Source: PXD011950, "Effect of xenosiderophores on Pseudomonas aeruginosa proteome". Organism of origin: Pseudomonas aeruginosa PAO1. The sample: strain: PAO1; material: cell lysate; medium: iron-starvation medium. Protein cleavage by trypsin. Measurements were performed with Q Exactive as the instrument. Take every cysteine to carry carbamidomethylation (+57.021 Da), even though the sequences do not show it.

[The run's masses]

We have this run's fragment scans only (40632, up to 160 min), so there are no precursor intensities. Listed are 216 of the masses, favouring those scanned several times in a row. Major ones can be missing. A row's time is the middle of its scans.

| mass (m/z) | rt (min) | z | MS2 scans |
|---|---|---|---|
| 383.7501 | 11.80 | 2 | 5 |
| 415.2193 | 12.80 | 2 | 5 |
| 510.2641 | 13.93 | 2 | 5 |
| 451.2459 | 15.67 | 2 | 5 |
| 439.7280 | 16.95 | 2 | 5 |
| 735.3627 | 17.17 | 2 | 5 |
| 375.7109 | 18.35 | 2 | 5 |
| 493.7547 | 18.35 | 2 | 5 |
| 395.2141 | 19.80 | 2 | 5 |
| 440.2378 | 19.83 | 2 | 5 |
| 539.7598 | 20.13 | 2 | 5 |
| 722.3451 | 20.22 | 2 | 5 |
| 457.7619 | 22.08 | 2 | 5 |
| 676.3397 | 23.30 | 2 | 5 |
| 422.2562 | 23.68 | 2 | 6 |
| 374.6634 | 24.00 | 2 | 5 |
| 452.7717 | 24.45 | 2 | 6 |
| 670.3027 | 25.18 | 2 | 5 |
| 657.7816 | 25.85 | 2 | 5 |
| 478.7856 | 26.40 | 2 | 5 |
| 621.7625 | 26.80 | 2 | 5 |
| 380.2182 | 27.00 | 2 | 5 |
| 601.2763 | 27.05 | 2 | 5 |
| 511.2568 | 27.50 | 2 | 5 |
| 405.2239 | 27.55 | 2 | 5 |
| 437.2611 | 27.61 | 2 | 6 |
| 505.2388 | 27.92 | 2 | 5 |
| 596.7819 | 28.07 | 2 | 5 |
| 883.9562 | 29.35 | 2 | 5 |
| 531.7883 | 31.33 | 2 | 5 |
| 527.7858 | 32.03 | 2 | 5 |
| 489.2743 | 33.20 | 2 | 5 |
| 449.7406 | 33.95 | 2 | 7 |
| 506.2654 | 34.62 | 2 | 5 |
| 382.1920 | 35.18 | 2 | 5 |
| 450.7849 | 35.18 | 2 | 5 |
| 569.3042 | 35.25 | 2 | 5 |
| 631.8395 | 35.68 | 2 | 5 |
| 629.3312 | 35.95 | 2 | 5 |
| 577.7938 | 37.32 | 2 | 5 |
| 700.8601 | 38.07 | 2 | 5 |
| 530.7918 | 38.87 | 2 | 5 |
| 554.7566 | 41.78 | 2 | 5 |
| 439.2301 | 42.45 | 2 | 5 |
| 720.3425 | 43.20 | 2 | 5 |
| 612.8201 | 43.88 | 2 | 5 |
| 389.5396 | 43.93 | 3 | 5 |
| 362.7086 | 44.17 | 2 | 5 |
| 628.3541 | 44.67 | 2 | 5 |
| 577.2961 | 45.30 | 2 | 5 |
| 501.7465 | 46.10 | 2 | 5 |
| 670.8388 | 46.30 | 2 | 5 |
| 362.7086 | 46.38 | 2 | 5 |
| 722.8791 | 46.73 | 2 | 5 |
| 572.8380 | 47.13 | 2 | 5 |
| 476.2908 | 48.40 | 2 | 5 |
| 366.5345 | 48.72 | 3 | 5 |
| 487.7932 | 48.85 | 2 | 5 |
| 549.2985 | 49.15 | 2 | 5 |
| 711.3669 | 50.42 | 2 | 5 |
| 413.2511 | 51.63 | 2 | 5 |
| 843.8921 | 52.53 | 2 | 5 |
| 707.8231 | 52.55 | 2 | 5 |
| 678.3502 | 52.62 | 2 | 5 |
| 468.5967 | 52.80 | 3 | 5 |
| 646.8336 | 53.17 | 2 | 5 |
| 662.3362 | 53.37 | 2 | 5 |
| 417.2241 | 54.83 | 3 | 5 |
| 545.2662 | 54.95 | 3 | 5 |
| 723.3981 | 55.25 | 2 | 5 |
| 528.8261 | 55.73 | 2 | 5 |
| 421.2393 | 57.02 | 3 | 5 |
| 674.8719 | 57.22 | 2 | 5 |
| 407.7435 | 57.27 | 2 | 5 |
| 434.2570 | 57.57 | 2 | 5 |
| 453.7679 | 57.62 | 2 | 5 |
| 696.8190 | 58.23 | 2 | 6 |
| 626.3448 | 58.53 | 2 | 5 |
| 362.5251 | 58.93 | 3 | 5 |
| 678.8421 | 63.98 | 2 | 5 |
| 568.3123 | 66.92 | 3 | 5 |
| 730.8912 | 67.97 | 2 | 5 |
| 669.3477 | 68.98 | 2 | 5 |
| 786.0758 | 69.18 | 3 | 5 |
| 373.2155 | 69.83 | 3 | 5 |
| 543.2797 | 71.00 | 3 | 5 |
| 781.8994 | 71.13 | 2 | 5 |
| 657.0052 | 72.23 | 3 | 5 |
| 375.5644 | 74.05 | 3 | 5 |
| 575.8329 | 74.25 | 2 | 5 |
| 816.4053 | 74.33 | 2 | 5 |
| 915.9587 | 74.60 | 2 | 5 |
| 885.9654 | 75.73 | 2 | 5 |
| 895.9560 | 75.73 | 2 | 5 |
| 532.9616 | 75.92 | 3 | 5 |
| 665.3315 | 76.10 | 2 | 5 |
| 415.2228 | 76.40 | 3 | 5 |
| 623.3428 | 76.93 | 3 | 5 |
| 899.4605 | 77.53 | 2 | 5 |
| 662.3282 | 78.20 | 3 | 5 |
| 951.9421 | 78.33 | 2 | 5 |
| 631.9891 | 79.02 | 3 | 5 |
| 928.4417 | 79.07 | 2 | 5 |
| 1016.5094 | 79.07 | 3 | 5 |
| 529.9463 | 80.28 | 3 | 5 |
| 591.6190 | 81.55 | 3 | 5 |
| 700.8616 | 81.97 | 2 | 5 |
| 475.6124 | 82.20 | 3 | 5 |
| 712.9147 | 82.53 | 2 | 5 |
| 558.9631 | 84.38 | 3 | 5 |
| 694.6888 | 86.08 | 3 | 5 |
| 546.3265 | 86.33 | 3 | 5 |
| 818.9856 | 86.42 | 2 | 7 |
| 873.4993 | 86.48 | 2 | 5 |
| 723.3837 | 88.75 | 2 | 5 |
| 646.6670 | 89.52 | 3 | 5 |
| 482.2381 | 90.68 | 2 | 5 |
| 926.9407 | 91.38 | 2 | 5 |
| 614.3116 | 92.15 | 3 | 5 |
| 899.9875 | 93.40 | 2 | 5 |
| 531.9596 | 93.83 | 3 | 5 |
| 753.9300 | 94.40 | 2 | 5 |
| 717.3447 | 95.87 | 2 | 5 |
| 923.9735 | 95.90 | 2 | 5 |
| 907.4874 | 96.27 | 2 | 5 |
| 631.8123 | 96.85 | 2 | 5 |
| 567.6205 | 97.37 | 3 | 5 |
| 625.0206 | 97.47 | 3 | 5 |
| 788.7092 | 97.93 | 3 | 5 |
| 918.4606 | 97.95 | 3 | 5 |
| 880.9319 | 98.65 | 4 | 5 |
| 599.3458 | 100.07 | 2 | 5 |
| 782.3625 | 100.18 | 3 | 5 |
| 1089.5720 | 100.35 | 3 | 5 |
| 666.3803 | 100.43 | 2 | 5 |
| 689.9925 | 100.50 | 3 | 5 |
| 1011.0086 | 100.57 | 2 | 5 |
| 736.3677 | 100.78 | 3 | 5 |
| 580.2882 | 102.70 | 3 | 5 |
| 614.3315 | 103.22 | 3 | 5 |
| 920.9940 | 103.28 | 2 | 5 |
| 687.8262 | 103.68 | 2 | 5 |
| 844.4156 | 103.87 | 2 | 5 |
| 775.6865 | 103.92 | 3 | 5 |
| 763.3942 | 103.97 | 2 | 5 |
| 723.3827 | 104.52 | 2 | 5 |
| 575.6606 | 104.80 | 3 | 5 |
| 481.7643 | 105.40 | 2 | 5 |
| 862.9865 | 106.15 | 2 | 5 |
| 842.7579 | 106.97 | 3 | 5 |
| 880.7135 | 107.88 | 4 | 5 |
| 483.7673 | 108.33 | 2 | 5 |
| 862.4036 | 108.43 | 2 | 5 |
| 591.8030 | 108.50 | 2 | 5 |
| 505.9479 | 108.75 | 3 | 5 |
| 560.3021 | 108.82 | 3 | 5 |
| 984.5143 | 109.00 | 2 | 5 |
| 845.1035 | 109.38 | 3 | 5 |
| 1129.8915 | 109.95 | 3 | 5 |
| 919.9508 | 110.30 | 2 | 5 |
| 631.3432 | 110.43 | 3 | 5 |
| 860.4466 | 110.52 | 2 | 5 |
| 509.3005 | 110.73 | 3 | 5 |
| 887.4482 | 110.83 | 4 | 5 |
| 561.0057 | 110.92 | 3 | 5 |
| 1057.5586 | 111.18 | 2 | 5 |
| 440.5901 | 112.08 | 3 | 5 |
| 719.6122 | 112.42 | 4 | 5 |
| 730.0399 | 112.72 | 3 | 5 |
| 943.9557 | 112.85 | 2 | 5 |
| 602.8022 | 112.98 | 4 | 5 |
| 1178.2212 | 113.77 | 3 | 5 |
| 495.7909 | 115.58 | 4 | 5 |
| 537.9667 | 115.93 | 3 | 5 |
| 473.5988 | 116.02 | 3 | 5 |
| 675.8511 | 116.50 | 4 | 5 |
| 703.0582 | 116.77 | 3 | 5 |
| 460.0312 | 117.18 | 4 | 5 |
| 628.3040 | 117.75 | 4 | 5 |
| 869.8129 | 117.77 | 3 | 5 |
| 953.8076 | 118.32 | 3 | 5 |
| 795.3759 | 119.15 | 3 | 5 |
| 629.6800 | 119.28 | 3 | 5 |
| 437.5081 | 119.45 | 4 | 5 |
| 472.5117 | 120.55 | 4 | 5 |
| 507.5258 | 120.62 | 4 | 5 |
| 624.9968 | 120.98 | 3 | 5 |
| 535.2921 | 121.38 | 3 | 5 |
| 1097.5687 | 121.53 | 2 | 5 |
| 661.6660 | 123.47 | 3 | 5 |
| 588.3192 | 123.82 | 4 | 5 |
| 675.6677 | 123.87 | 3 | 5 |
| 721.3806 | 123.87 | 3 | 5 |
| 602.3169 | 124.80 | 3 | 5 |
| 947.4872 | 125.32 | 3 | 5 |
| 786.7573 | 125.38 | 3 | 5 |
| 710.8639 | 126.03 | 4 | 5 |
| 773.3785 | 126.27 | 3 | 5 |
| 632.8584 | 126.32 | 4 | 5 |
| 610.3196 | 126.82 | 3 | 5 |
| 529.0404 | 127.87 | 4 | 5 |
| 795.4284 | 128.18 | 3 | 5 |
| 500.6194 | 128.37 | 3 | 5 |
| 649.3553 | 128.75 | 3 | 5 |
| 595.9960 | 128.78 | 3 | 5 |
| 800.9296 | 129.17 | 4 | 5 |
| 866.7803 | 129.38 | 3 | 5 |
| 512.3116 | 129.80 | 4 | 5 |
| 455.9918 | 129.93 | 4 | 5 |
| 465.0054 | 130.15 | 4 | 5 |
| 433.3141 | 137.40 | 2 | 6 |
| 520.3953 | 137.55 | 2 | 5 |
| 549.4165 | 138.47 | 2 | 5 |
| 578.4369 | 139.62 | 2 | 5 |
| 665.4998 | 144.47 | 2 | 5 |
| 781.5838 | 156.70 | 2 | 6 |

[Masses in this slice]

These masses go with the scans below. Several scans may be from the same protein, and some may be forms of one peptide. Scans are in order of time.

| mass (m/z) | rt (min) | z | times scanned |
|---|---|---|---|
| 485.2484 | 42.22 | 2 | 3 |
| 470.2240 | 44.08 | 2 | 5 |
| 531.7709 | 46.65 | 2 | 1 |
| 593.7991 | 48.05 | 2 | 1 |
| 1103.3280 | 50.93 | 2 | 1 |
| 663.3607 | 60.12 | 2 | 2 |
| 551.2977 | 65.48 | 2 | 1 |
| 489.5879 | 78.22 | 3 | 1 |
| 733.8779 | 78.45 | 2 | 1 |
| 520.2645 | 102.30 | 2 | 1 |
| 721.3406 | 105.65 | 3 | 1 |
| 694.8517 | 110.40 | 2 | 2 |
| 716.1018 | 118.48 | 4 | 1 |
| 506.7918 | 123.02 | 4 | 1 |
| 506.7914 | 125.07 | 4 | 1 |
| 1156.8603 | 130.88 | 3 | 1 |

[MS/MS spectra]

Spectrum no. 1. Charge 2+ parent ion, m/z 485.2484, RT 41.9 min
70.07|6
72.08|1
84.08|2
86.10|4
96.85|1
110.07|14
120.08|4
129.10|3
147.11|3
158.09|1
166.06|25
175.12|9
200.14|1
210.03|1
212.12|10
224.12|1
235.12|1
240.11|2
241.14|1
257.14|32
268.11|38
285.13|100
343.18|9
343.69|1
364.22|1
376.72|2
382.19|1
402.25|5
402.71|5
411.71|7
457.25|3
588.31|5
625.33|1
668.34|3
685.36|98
Fragment annotation:
m/z 175.12: y1
m/z 402.25: y3
m/z 588.31: y5
m/z 685.36: y6
m/z 343.18: y6++
m/z 411.71: y7++
m/z 285.13: b2
m/z 382.19: b3
m/z 158.09: y1-NH3
m/z 668.34: y6-NH3
m/z 402.71: y7-H2O++
m/z 257.14: a2
m/z 235.12: HP internal
m/z 70.07: imm. P
m/z 72.08: imm. V
m/z 110.07: imm. H
m/z 120.08: imm. F
Candidate peptides:
1. FHPGEVQR 99%
From: PvdP (pvdP, Q9I188)

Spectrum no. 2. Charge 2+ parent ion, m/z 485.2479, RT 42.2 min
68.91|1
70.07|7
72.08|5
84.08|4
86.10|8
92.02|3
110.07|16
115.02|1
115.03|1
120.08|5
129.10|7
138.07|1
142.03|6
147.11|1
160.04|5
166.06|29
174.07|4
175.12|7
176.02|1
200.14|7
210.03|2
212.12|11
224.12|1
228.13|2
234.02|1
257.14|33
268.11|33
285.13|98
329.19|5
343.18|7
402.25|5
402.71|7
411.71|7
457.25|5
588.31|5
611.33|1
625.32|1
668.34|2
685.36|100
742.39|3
Same precursor as scan 1 and at about the same time. Recurring here: that scan's b2, y1, y3, y5, y6, y6++ and y7++.
Fragment annotation:
m/z 175.12: y1
m/z 402.25: y3
m/z 588.31: y5
m/z 685.36: y6
m/z 343.18: y6++
m/z 411.71: y7++
m/z 285.13: b2
m/z 668.34: y6-NH3
m/z 402.71: y7-H2O++
m/z 257.14: a2
m/z 200.14: VQ-CO internal
m/z 228.13: VQ internal
m/z 70.07: imm. P
m/z 72.08: imm. V
m/z 110.07: imm. H
m/z 120.08: imm. F
Candidate peptides:
1. FHPGEVQR 99%
From: PvdP (pvdP, Q9I188)

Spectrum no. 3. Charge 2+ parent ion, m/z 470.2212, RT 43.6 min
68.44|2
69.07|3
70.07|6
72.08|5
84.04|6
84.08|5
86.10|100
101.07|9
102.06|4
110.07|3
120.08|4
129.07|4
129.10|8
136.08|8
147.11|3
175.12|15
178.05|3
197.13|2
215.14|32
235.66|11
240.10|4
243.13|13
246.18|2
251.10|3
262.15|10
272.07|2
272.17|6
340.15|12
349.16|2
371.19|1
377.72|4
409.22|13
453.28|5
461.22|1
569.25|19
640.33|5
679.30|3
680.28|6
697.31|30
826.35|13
Fragment annotation:
m/z 175.12: y1
m/z 262.15: y2
m/z 409.22: y3
m/z 569.25: y4
m/z 697.31: y5
m/z 349.16: y5++
m/z 826.35: y6
m/z 243.13: b2
m/z 371.19: b3
m/z 679.30: y5-H2O
m/z 680.28: y5-NH3
m/z 340.15: y5-H2O++
m/z 215.14: a2
m/z 84.04: imm. E-H2O
m/z 86.10: imm. L/I
m/z 101.07: imm. Q
m/z 102.06: imm. E
m/z 120.08: imm. F
Candidate peptides:
1. IEQCFSR 99%
From: Phenylalanine--tRNA ligase alpha subunit (pheS, Q9I0A3)

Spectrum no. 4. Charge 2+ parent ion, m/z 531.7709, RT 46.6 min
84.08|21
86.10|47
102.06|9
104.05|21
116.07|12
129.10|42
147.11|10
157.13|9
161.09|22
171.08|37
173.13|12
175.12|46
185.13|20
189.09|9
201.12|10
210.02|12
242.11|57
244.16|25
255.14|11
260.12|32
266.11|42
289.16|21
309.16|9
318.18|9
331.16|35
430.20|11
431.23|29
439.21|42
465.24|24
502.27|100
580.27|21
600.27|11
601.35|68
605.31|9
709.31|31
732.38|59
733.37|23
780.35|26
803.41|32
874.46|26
Fragment annotation:
m/z 175.12: y1
m/z 289.16: y2
m/z 431.23: y4
m/z 502.27: y5
m/z 601.35: y6
m/z 732.38: y7
m/z 803.41: y8
m/z 874.46: y9
m/z 189.09: b2
m/z 260.12: b3
m/z 331.16: b4
m/z 171.08: b2-H2O
m/z 242.11: b3-H2O
m/z 161.09: a2
m/z 104.05: imm. M
Candidate peptides:
1. STAAMVAAANR 99%
From: RecBCD enzyme subunit RecB (recB, Q9HWB6)

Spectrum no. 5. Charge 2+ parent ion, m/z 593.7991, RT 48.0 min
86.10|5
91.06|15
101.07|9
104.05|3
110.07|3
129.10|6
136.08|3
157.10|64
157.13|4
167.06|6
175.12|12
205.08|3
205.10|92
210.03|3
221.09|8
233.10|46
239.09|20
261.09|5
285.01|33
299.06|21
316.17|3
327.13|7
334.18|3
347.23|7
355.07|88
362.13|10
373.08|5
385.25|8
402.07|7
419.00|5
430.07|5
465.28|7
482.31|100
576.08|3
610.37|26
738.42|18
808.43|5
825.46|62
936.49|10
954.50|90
Fragment annotation:
m/z 175.12: y1
m/z 385.25: y3
m/z 482.31: y4
m/z 610.37: y5
m/z 738.42: y6
m/z 825.46: y7
m/z 954.50: y8
m/z 233.10: b2
m/z 362.13: b3
m/z 465.28: y4-NH3
m/z 808.43: y7-NH3
m/z 936.49: y8-H2O
m/z 205.10: a2
m/z 261.09: ME internal
m/z 86.10: imm. L/I
m/z 101.07: imm. Q
m/z 104.05: imm. M
Candidate peptides:
1. TMESQQPPIR 99%
From: Phenylalanine--tRNA ligase alpha subunit (pheS, Q9I0A3)

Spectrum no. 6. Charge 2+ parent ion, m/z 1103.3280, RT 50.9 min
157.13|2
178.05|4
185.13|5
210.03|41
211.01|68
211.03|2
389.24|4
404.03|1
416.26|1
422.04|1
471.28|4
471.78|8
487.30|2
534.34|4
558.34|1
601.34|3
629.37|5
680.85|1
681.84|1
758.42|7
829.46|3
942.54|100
Fragment annotation: -
Candidate peptides: no reliable match

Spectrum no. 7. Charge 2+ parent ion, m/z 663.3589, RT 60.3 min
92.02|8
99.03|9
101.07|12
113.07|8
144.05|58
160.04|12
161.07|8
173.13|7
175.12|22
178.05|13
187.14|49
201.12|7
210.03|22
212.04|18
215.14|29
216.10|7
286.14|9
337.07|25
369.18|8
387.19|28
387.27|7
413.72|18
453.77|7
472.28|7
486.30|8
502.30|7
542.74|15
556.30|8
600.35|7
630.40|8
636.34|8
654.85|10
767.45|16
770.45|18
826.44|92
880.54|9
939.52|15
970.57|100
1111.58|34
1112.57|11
Fragment annotation:
m/z 826.44: y7
m/z 413.72: y7++
m/z 939.52: y8
m/z 1111.58: y10
m/z 556.30: y10++
m/z 215.14: b2
m/z 387.19: b4
m/z 369.18: b4-H2O
m/z 187.14: a2
m/z 654.85: precursor-NH3++
m/z 286.14: LGD internal
Candidate peptides:
1. TLGDLPAEERPK 90%
From: Phenylalanine--tRNA ligase alpha subunit (pheS, Q9I0A3)
Further peaks fit a co-eluting peptide: TNTELHKDLVR (2+, m/z 663.36): y1 175.12, b2 216.10, y3 387.27, y4 502.30, y5 630.40, y6 767.45, y7 880.54

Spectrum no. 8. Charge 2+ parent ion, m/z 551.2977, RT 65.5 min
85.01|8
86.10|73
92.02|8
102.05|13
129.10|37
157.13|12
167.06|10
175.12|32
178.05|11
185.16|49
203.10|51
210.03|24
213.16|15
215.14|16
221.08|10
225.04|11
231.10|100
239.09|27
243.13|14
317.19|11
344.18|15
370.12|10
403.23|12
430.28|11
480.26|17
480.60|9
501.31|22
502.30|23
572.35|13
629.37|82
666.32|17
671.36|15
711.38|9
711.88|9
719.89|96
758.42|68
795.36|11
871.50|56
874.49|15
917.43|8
Fragment annotation:
m/z 175.12: y1
m/z 317.19: y3
m/z 430.28: y4
m/z 501.31: y5
m/z 572.35: y6
m/z 629.37: y7
m/z 758.42: y8
m/z 871.50: y9
m/z 231.10: b2
m/z 344.18: b3
m/z 203.10: a2
m/z 215.14: EL-CO internal
m/z 243.13: EL internal
m/z 86.10: imm. L/I
m/z 102.05: imm. E
Candidate peptides:
1. TELEGAALAAR 99%
From: Phenylalanine--tRNA ligase alpha subunit (pheS, Q9I0A3)

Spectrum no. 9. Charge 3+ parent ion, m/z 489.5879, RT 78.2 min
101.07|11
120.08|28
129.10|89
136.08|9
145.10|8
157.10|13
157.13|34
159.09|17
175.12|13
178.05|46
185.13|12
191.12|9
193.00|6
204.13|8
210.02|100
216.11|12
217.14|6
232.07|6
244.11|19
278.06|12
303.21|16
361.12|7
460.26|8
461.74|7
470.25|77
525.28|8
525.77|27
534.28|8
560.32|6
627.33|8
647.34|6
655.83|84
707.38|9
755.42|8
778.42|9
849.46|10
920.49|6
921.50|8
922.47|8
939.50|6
Fragment annotation:
m/z 175.12: y1
m/z 460.26: y3
m/z 939.50: y8
m/z 470.25: y8++
m/z 534.28: y9++
m/z 627.33: y10++
m/z 655.83: y11++
m/z 157.10: b2
m/z 921.50: y8-H2O
m/z 922.47: y8-NH3
m/z 461.74: y8-NH3++
m/z 525.28: y9-H2O++
m/z 525.77: y9-NH3++
m/z 129.10: a2
m/z 216.11: GW-CO internal
m/z 244.11: GW internal
m/z 101.07: imm. Q
m/z 159.09: imm. W
Candidate peptides:
1. GVGWQPGPLDRER 99%
From: PvdP (pvdP, Q9I188)
Further peaks fit a co-eluting peptide: ALACEAAAFAADKR (3+, m/z 488.91): b2 185.13, y2 303.21, y5 560.32, y6 707.38, y7 778.42, y8 849.46, y9 920.49

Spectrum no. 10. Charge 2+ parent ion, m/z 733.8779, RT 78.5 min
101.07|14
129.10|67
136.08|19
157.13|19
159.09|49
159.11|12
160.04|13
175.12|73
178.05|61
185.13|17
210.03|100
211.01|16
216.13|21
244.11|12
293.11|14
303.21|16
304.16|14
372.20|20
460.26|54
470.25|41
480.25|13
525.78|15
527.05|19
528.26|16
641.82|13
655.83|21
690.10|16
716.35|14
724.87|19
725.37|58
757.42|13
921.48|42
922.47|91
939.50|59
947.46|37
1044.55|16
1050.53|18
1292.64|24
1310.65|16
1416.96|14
The same neutral mass as scan 9, in a different charge state and at about the same time. Recurring here: scan 9's y1, y3, y8, y8++ and y11++.
Fragment annotation:
m/z 175.12: y1
m/z 304.16: y2
m/z 460.26: y3
m/z 939.50: y8
m/z 470.25: y8++
m/z 1310.65: y11
m/z 655.83: y11++
m/z 528.26: b5
m/z 1292.64: b12
m/z 921.48: y8-H2O
m/z 922.47: y8-NH3
m/z 1050.53: y9-NH3
m/z 129.10: a2
m/z 724.87: precursor-H2O++
m/z 725.37: precursor-NH3++
m/z 244.11: GW internal
m/z 480.25: PGPLD internal
m/z 101.07: imm. Q
m/z 159.09: imm. W
Candidate peptides:
1. GVGWQPGPLDRER 90%
From: PvdP (pvdP, Q9I188)

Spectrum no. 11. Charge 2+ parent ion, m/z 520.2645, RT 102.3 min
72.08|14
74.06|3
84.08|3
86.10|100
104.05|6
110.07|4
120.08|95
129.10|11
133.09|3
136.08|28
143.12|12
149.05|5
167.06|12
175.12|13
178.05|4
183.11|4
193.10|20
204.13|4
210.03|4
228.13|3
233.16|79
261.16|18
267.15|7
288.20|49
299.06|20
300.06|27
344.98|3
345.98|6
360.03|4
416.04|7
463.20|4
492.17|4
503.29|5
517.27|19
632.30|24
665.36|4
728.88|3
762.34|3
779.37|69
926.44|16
Fragment annotation:
m/z 175.12: y1
m/z 288.20: y2
m/z 517.27: y4
m/z 632.30: y5
m/z 779.37: y6
m/z 926.44: y7
m/z 261.16: b2
m/z 762.34: y6-NH3
m/z 233.16: a2
m/z 492.17: FDND internal
m/z 86.10: imm. L/I
m/z 120.08: imm. F
Candidate peptides:
1. LFFDNDLR 99%
From: Phenylalanine--tRNA ligase alpha subunit (pheS, Q9I0A3)

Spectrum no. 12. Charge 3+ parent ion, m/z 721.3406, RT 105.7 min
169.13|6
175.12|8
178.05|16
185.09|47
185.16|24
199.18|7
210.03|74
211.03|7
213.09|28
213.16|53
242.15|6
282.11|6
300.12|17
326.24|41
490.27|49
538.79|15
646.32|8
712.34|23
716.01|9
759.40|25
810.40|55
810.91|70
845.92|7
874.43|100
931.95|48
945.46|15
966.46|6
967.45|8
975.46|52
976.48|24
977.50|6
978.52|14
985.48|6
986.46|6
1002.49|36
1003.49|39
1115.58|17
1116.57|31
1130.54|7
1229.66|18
Fragment annotation:
m/z 175.12: y1
m/z 490.27: y4
m/z 538.79: y9++
m/z 712.34: y12++
m/z 810.40: y14++
m/z 845.92: y15++
m/z 874.43: y16++
m/z 931.95: y17++
m/z 975.46: y18++
m/z 213.09: b2
m/z 300.12: b3
m/z 966.46: y18-H2O++
m/z 282.11: b3-H2O
m/z 185.09: a2
m/z 810.91: y14++ isotope
Candidate peptides:
1. DPSN[Deamidated]GAPVMTDRFPADFAPR 90%
From: PvdP (pvdP, Q9I188)

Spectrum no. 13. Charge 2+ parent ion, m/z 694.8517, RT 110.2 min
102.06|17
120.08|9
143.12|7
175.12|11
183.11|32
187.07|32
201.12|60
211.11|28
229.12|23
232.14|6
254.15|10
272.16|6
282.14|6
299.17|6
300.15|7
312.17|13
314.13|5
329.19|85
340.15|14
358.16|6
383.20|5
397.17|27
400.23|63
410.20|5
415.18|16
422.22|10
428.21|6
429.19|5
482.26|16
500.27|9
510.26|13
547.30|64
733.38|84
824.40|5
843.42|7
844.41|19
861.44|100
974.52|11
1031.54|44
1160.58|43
Fragment annotation:
m/z 175.12: y1
m/z 232.14: y2
m/z 329.19: y3
m/z 400.23: y4
m/z 547.30: y5
m/z 733.38: y6
m/z 861.44: y7
m/z 974.52: y8
m/z 1031.54: y9
m/z 1160.58: y10
m/z 229.12: b2
m/z 358.16: b3
m/z 415.18: b4
m/z 312.17: y3-NH3
m/z 383.20: y4-NH3
m/z 844.41: y7-NH3
m/z 211.11: b2-H2O
m/z 340.15: b3-H2O
m/z 397.17: b4-H2O
m/z 510.26: b5-H2O
m/z 824.40: b7-H2O
m/z 102.06: a1
m/z 201.12: a2
m/z 187.07: EG internal
m/z 282.14: EGI-H2O internal
m/z 299.17: GIQ internal
m/z 300.15: EGI internal
m/z 428.21: EGIQ internal
m/z 120.08: imm. F
Candidate peptides:
1. EVEGIQWFAPGR 99%
From: PvdP (pvdP, Q9I188)

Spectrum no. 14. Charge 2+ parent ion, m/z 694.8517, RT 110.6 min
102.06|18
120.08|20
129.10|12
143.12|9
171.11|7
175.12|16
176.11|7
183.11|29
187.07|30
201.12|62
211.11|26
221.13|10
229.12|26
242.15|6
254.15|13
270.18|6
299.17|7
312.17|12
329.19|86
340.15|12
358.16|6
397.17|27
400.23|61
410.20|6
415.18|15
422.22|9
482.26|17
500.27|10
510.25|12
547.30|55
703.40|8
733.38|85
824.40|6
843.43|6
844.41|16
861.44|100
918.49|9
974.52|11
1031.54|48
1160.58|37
Same precursor as scan 13 and at about the same time. Recurring here: scan 13's y3, y4, y5, y6, y7, y8, y9 and y10.
Fragment annotation:
m/z 175.12: y1
m/z 329.19: y3
m/z 400.23: y4
m/z 547.30: y5
m/z 733.38: y6
m/z 861.44: y7
m/z 974.52: y8
m/z 1031.54: y9
m/z 1160.58: y10
m/z 229.12: b2
m/z 358.16: b3
m/z 415.18: b4
m/z 312.17: y3-NH3
m/z 844.41: y7-NH3
m/z 211.11: b2-H2O
m/z 340.15: b3-H2O
m/z 397.17: b4-H2O
m/z 510.25: b5-H2O
m/z 824.40: b7-H2O
m/z 102.06: a1
m/z 201.12: a2
m/z 143.12: GI-CO internal
m/z 171.11: GI internal
m/z 187.07: EG internal
m/z 242.15: IQ internal
m/z 299.17: GIQ internal
m/z 120.08: imm. F
Candidate peptides:
1. EVEGIQWFAPGR 99%
From: PvdP (pvdP, Q9I188)

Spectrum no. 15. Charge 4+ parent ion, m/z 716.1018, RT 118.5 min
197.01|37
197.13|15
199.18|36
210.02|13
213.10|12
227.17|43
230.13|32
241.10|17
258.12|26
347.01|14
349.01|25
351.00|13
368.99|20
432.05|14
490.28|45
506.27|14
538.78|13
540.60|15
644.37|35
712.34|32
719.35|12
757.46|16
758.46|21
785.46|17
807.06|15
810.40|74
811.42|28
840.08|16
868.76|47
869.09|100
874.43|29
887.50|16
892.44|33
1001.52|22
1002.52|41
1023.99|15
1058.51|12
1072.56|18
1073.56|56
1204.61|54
Relative to scan 12, the neutral mass is about 699.38 Da heavier. The peaks in common include scan 12's y4, y9++, y12++, y14++ and y16++.
Fragment annotation:
m/z 490.28: y4
m/z 538.78: y9++
m/z 712.34: y12++
m/z 810.40: y14++
m/z 540.60: y14+++
m/z 874.43: y16++
m/z 868.76: y24+++
m/z 892.44: y25+++
m/z 258.12: b2
m/z 230.13: a2
m/z 869.09: y24+++ isotope
Candidate peptides:
1. WASVTRDPSNGAPVMTDRFPADFAPR 90%
From: PvdP (pvdP, Q9I188)

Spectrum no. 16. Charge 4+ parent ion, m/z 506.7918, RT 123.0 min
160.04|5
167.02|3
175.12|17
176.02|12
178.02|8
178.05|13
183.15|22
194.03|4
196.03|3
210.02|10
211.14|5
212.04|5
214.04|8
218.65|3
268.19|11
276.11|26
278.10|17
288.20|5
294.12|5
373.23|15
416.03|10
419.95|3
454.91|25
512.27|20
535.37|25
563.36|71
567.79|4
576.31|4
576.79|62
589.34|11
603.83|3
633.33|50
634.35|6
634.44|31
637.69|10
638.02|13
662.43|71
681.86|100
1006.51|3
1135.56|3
Fragment annotation:
m/z 175.12: y1
m/z 288.20: y2
m/z 589.34: y5
m/z 373.23: y6++
m/z 512.27: y8++
m/z 576.79: y9++
m/z 633.33: y10++
m/z 681.86: y11++
m/z 454.91: y11+++
m/z 637.69: y16+++
m/z 211.14: b2
m/z 563.36: b5
m/z 662.43: b6
m/z 1006.51: y8-NH3
m/z 1135.56: y9-NH3
m/z 567.79: y9-H2O++
m/z 183.15: a2
m/z 535.37: a5
m/z 634.44: a6
m/z 638.02: y16+++ isotope
Candidate peptides:
1. LPRPVVPLEYDRPGFIR 99%
From: PvdP (pvdP, Q9I188)

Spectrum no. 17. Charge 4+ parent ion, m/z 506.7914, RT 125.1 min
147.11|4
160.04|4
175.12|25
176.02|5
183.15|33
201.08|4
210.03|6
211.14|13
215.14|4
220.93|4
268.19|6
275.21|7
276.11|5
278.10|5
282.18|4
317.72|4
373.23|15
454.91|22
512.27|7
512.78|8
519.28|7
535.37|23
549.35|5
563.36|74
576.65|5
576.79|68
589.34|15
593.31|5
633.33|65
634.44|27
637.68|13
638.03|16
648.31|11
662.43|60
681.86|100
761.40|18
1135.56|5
Same precursor as scan 16, but 2 min later. The peaks in common include scan 16's y5, y6++, y8++, y9++, y10++, y11++, y11+++ and y16+++.
Fragment annotation:
m/z 175.12: y1
m/z 589.34: y5
m/z 373.23: y6++
m/z 512.27: y8++
m/z 576.79: y9++
m/z 633.33: y10++
m/z 681.86: y11++
m/z 454.91: y11+++
m/z 637.68: y16+++
m/z 211.14: b2
m/z 563.36: b5
m/z 282.18: b5++
m/z 662.43: b6
m/z 1135.56: y9-NH3
m/z 183.15: a2
m/z 535.37: a5
m/z 634.44: a6
m/z 549.35: PRPVV internal
m/z 512.78: y8++ isotope
Candidate peptides:
1. LPRPVVPLEYDRPGFIR 99%
From: PvdP (pvdP, Q9I188)

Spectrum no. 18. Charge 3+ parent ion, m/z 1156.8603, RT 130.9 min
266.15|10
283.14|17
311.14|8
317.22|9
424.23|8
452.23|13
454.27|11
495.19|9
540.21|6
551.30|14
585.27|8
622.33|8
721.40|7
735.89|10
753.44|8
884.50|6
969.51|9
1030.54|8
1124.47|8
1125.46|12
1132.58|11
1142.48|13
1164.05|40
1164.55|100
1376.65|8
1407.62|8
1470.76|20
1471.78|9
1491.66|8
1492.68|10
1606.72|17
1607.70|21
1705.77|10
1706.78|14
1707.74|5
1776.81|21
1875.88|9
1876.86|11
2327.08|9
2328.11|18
Fragment annotation:
m/z 317.22: y3
m/z 454.27: y4
m/z 753.44: y6
m/z 969.51: y8
m/z 1132.58: y9
m/z 1376.65: y11
m/z 1491.66: y12
m/z 1606.72: y13
m/z 1705.77: y14
m/z 1776.81: y15
m/z 1875.88: y16
m/z 2327.08: y20
m/z 1164.05: y20++
m/z 311.14: b2
m/z 540.21: b4
m/z 1142.48: b10
m/z 1407.62: b13
m/z 1124.47: b10-H2O
m/z 1125.46: b10-NH3
m/z 283.14: a2
m/z 266.15: PPA internal
m/z 452.23: PPAW internal
m/z 551.30: PPAWV internal
m/z 622.33: PPAWVA internal
m/z 1164.55: y20++ isotope
m/z 1706.78: y14 isotope
Candidate peptides:
1. YFDNPDGFSVPPAWVAVDDDEYSEWLHGLK 99%
From: PvdP (pvdP, Q9I188)

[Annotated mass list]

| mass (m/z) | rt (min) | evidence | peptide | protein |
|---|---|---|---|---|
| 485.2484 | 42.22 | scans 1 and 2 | FHPGEVQR | pvdP |
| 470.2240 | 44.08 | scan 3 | IEQCFSR | pheS |
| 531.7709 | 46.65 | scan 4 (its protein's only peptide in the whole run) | STAAMVAAANR | recB (rests on one peptide) |
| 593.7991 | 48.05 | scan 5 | TMESQQPPIR | pheS |
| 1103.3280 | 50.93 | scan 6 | not assigned | - |
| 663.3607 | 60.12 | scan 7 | TLGDLPAEERPK | pheS |
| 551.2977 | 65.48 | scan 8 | TELEGAALAAR | pheS |
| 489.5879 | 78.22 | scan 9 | GVGWQPGPLDRER | pvdP |
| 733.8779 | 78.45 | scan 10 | GVGWQPGPLDRER | pvdP |
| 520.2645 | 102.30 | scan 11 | LFFDNDLR | pheS |
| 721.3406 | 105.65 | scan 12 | DPSN[Deamidated]GAPVMTDRFPADFAPR | pvdP |
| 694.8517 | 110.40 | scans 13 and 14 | EVEGIQWFAPGR | pvdP |
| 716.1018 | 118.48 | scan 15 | WASVTRDPSNGAPVMTDRFPADFAPR | pvdP |
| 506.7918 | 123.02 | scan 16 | LPRPVVPLEYDRPGFIR | pvdP |
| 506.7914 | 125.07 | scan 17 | LPRPVVPLEYDRPGFIR | pvdP |
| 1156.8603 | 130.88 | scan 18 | YFDNPDGFSVPPAWVAVDDDEYSEWLHGLK | pvdP |

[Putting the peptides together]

- Scans 1, 2, 9, 10, 12, 13, 14, 15, 16, 17 and 18: 7 peptides of PvdP (pvdP, Q9I188). These scans cover residues 239-251, 290-336, 382-407, 449-456 and 458-469 of its 544 residues.
- Scans 3, 5, 7, 8 and 11: 5 peptides of Phenylalanine--tRNA ligase alpha subunit (pheS, Q9I0A3). These scans cover residues 44-55, 76-86, 116-122, 177-186 and 325-332 of its 338 residues.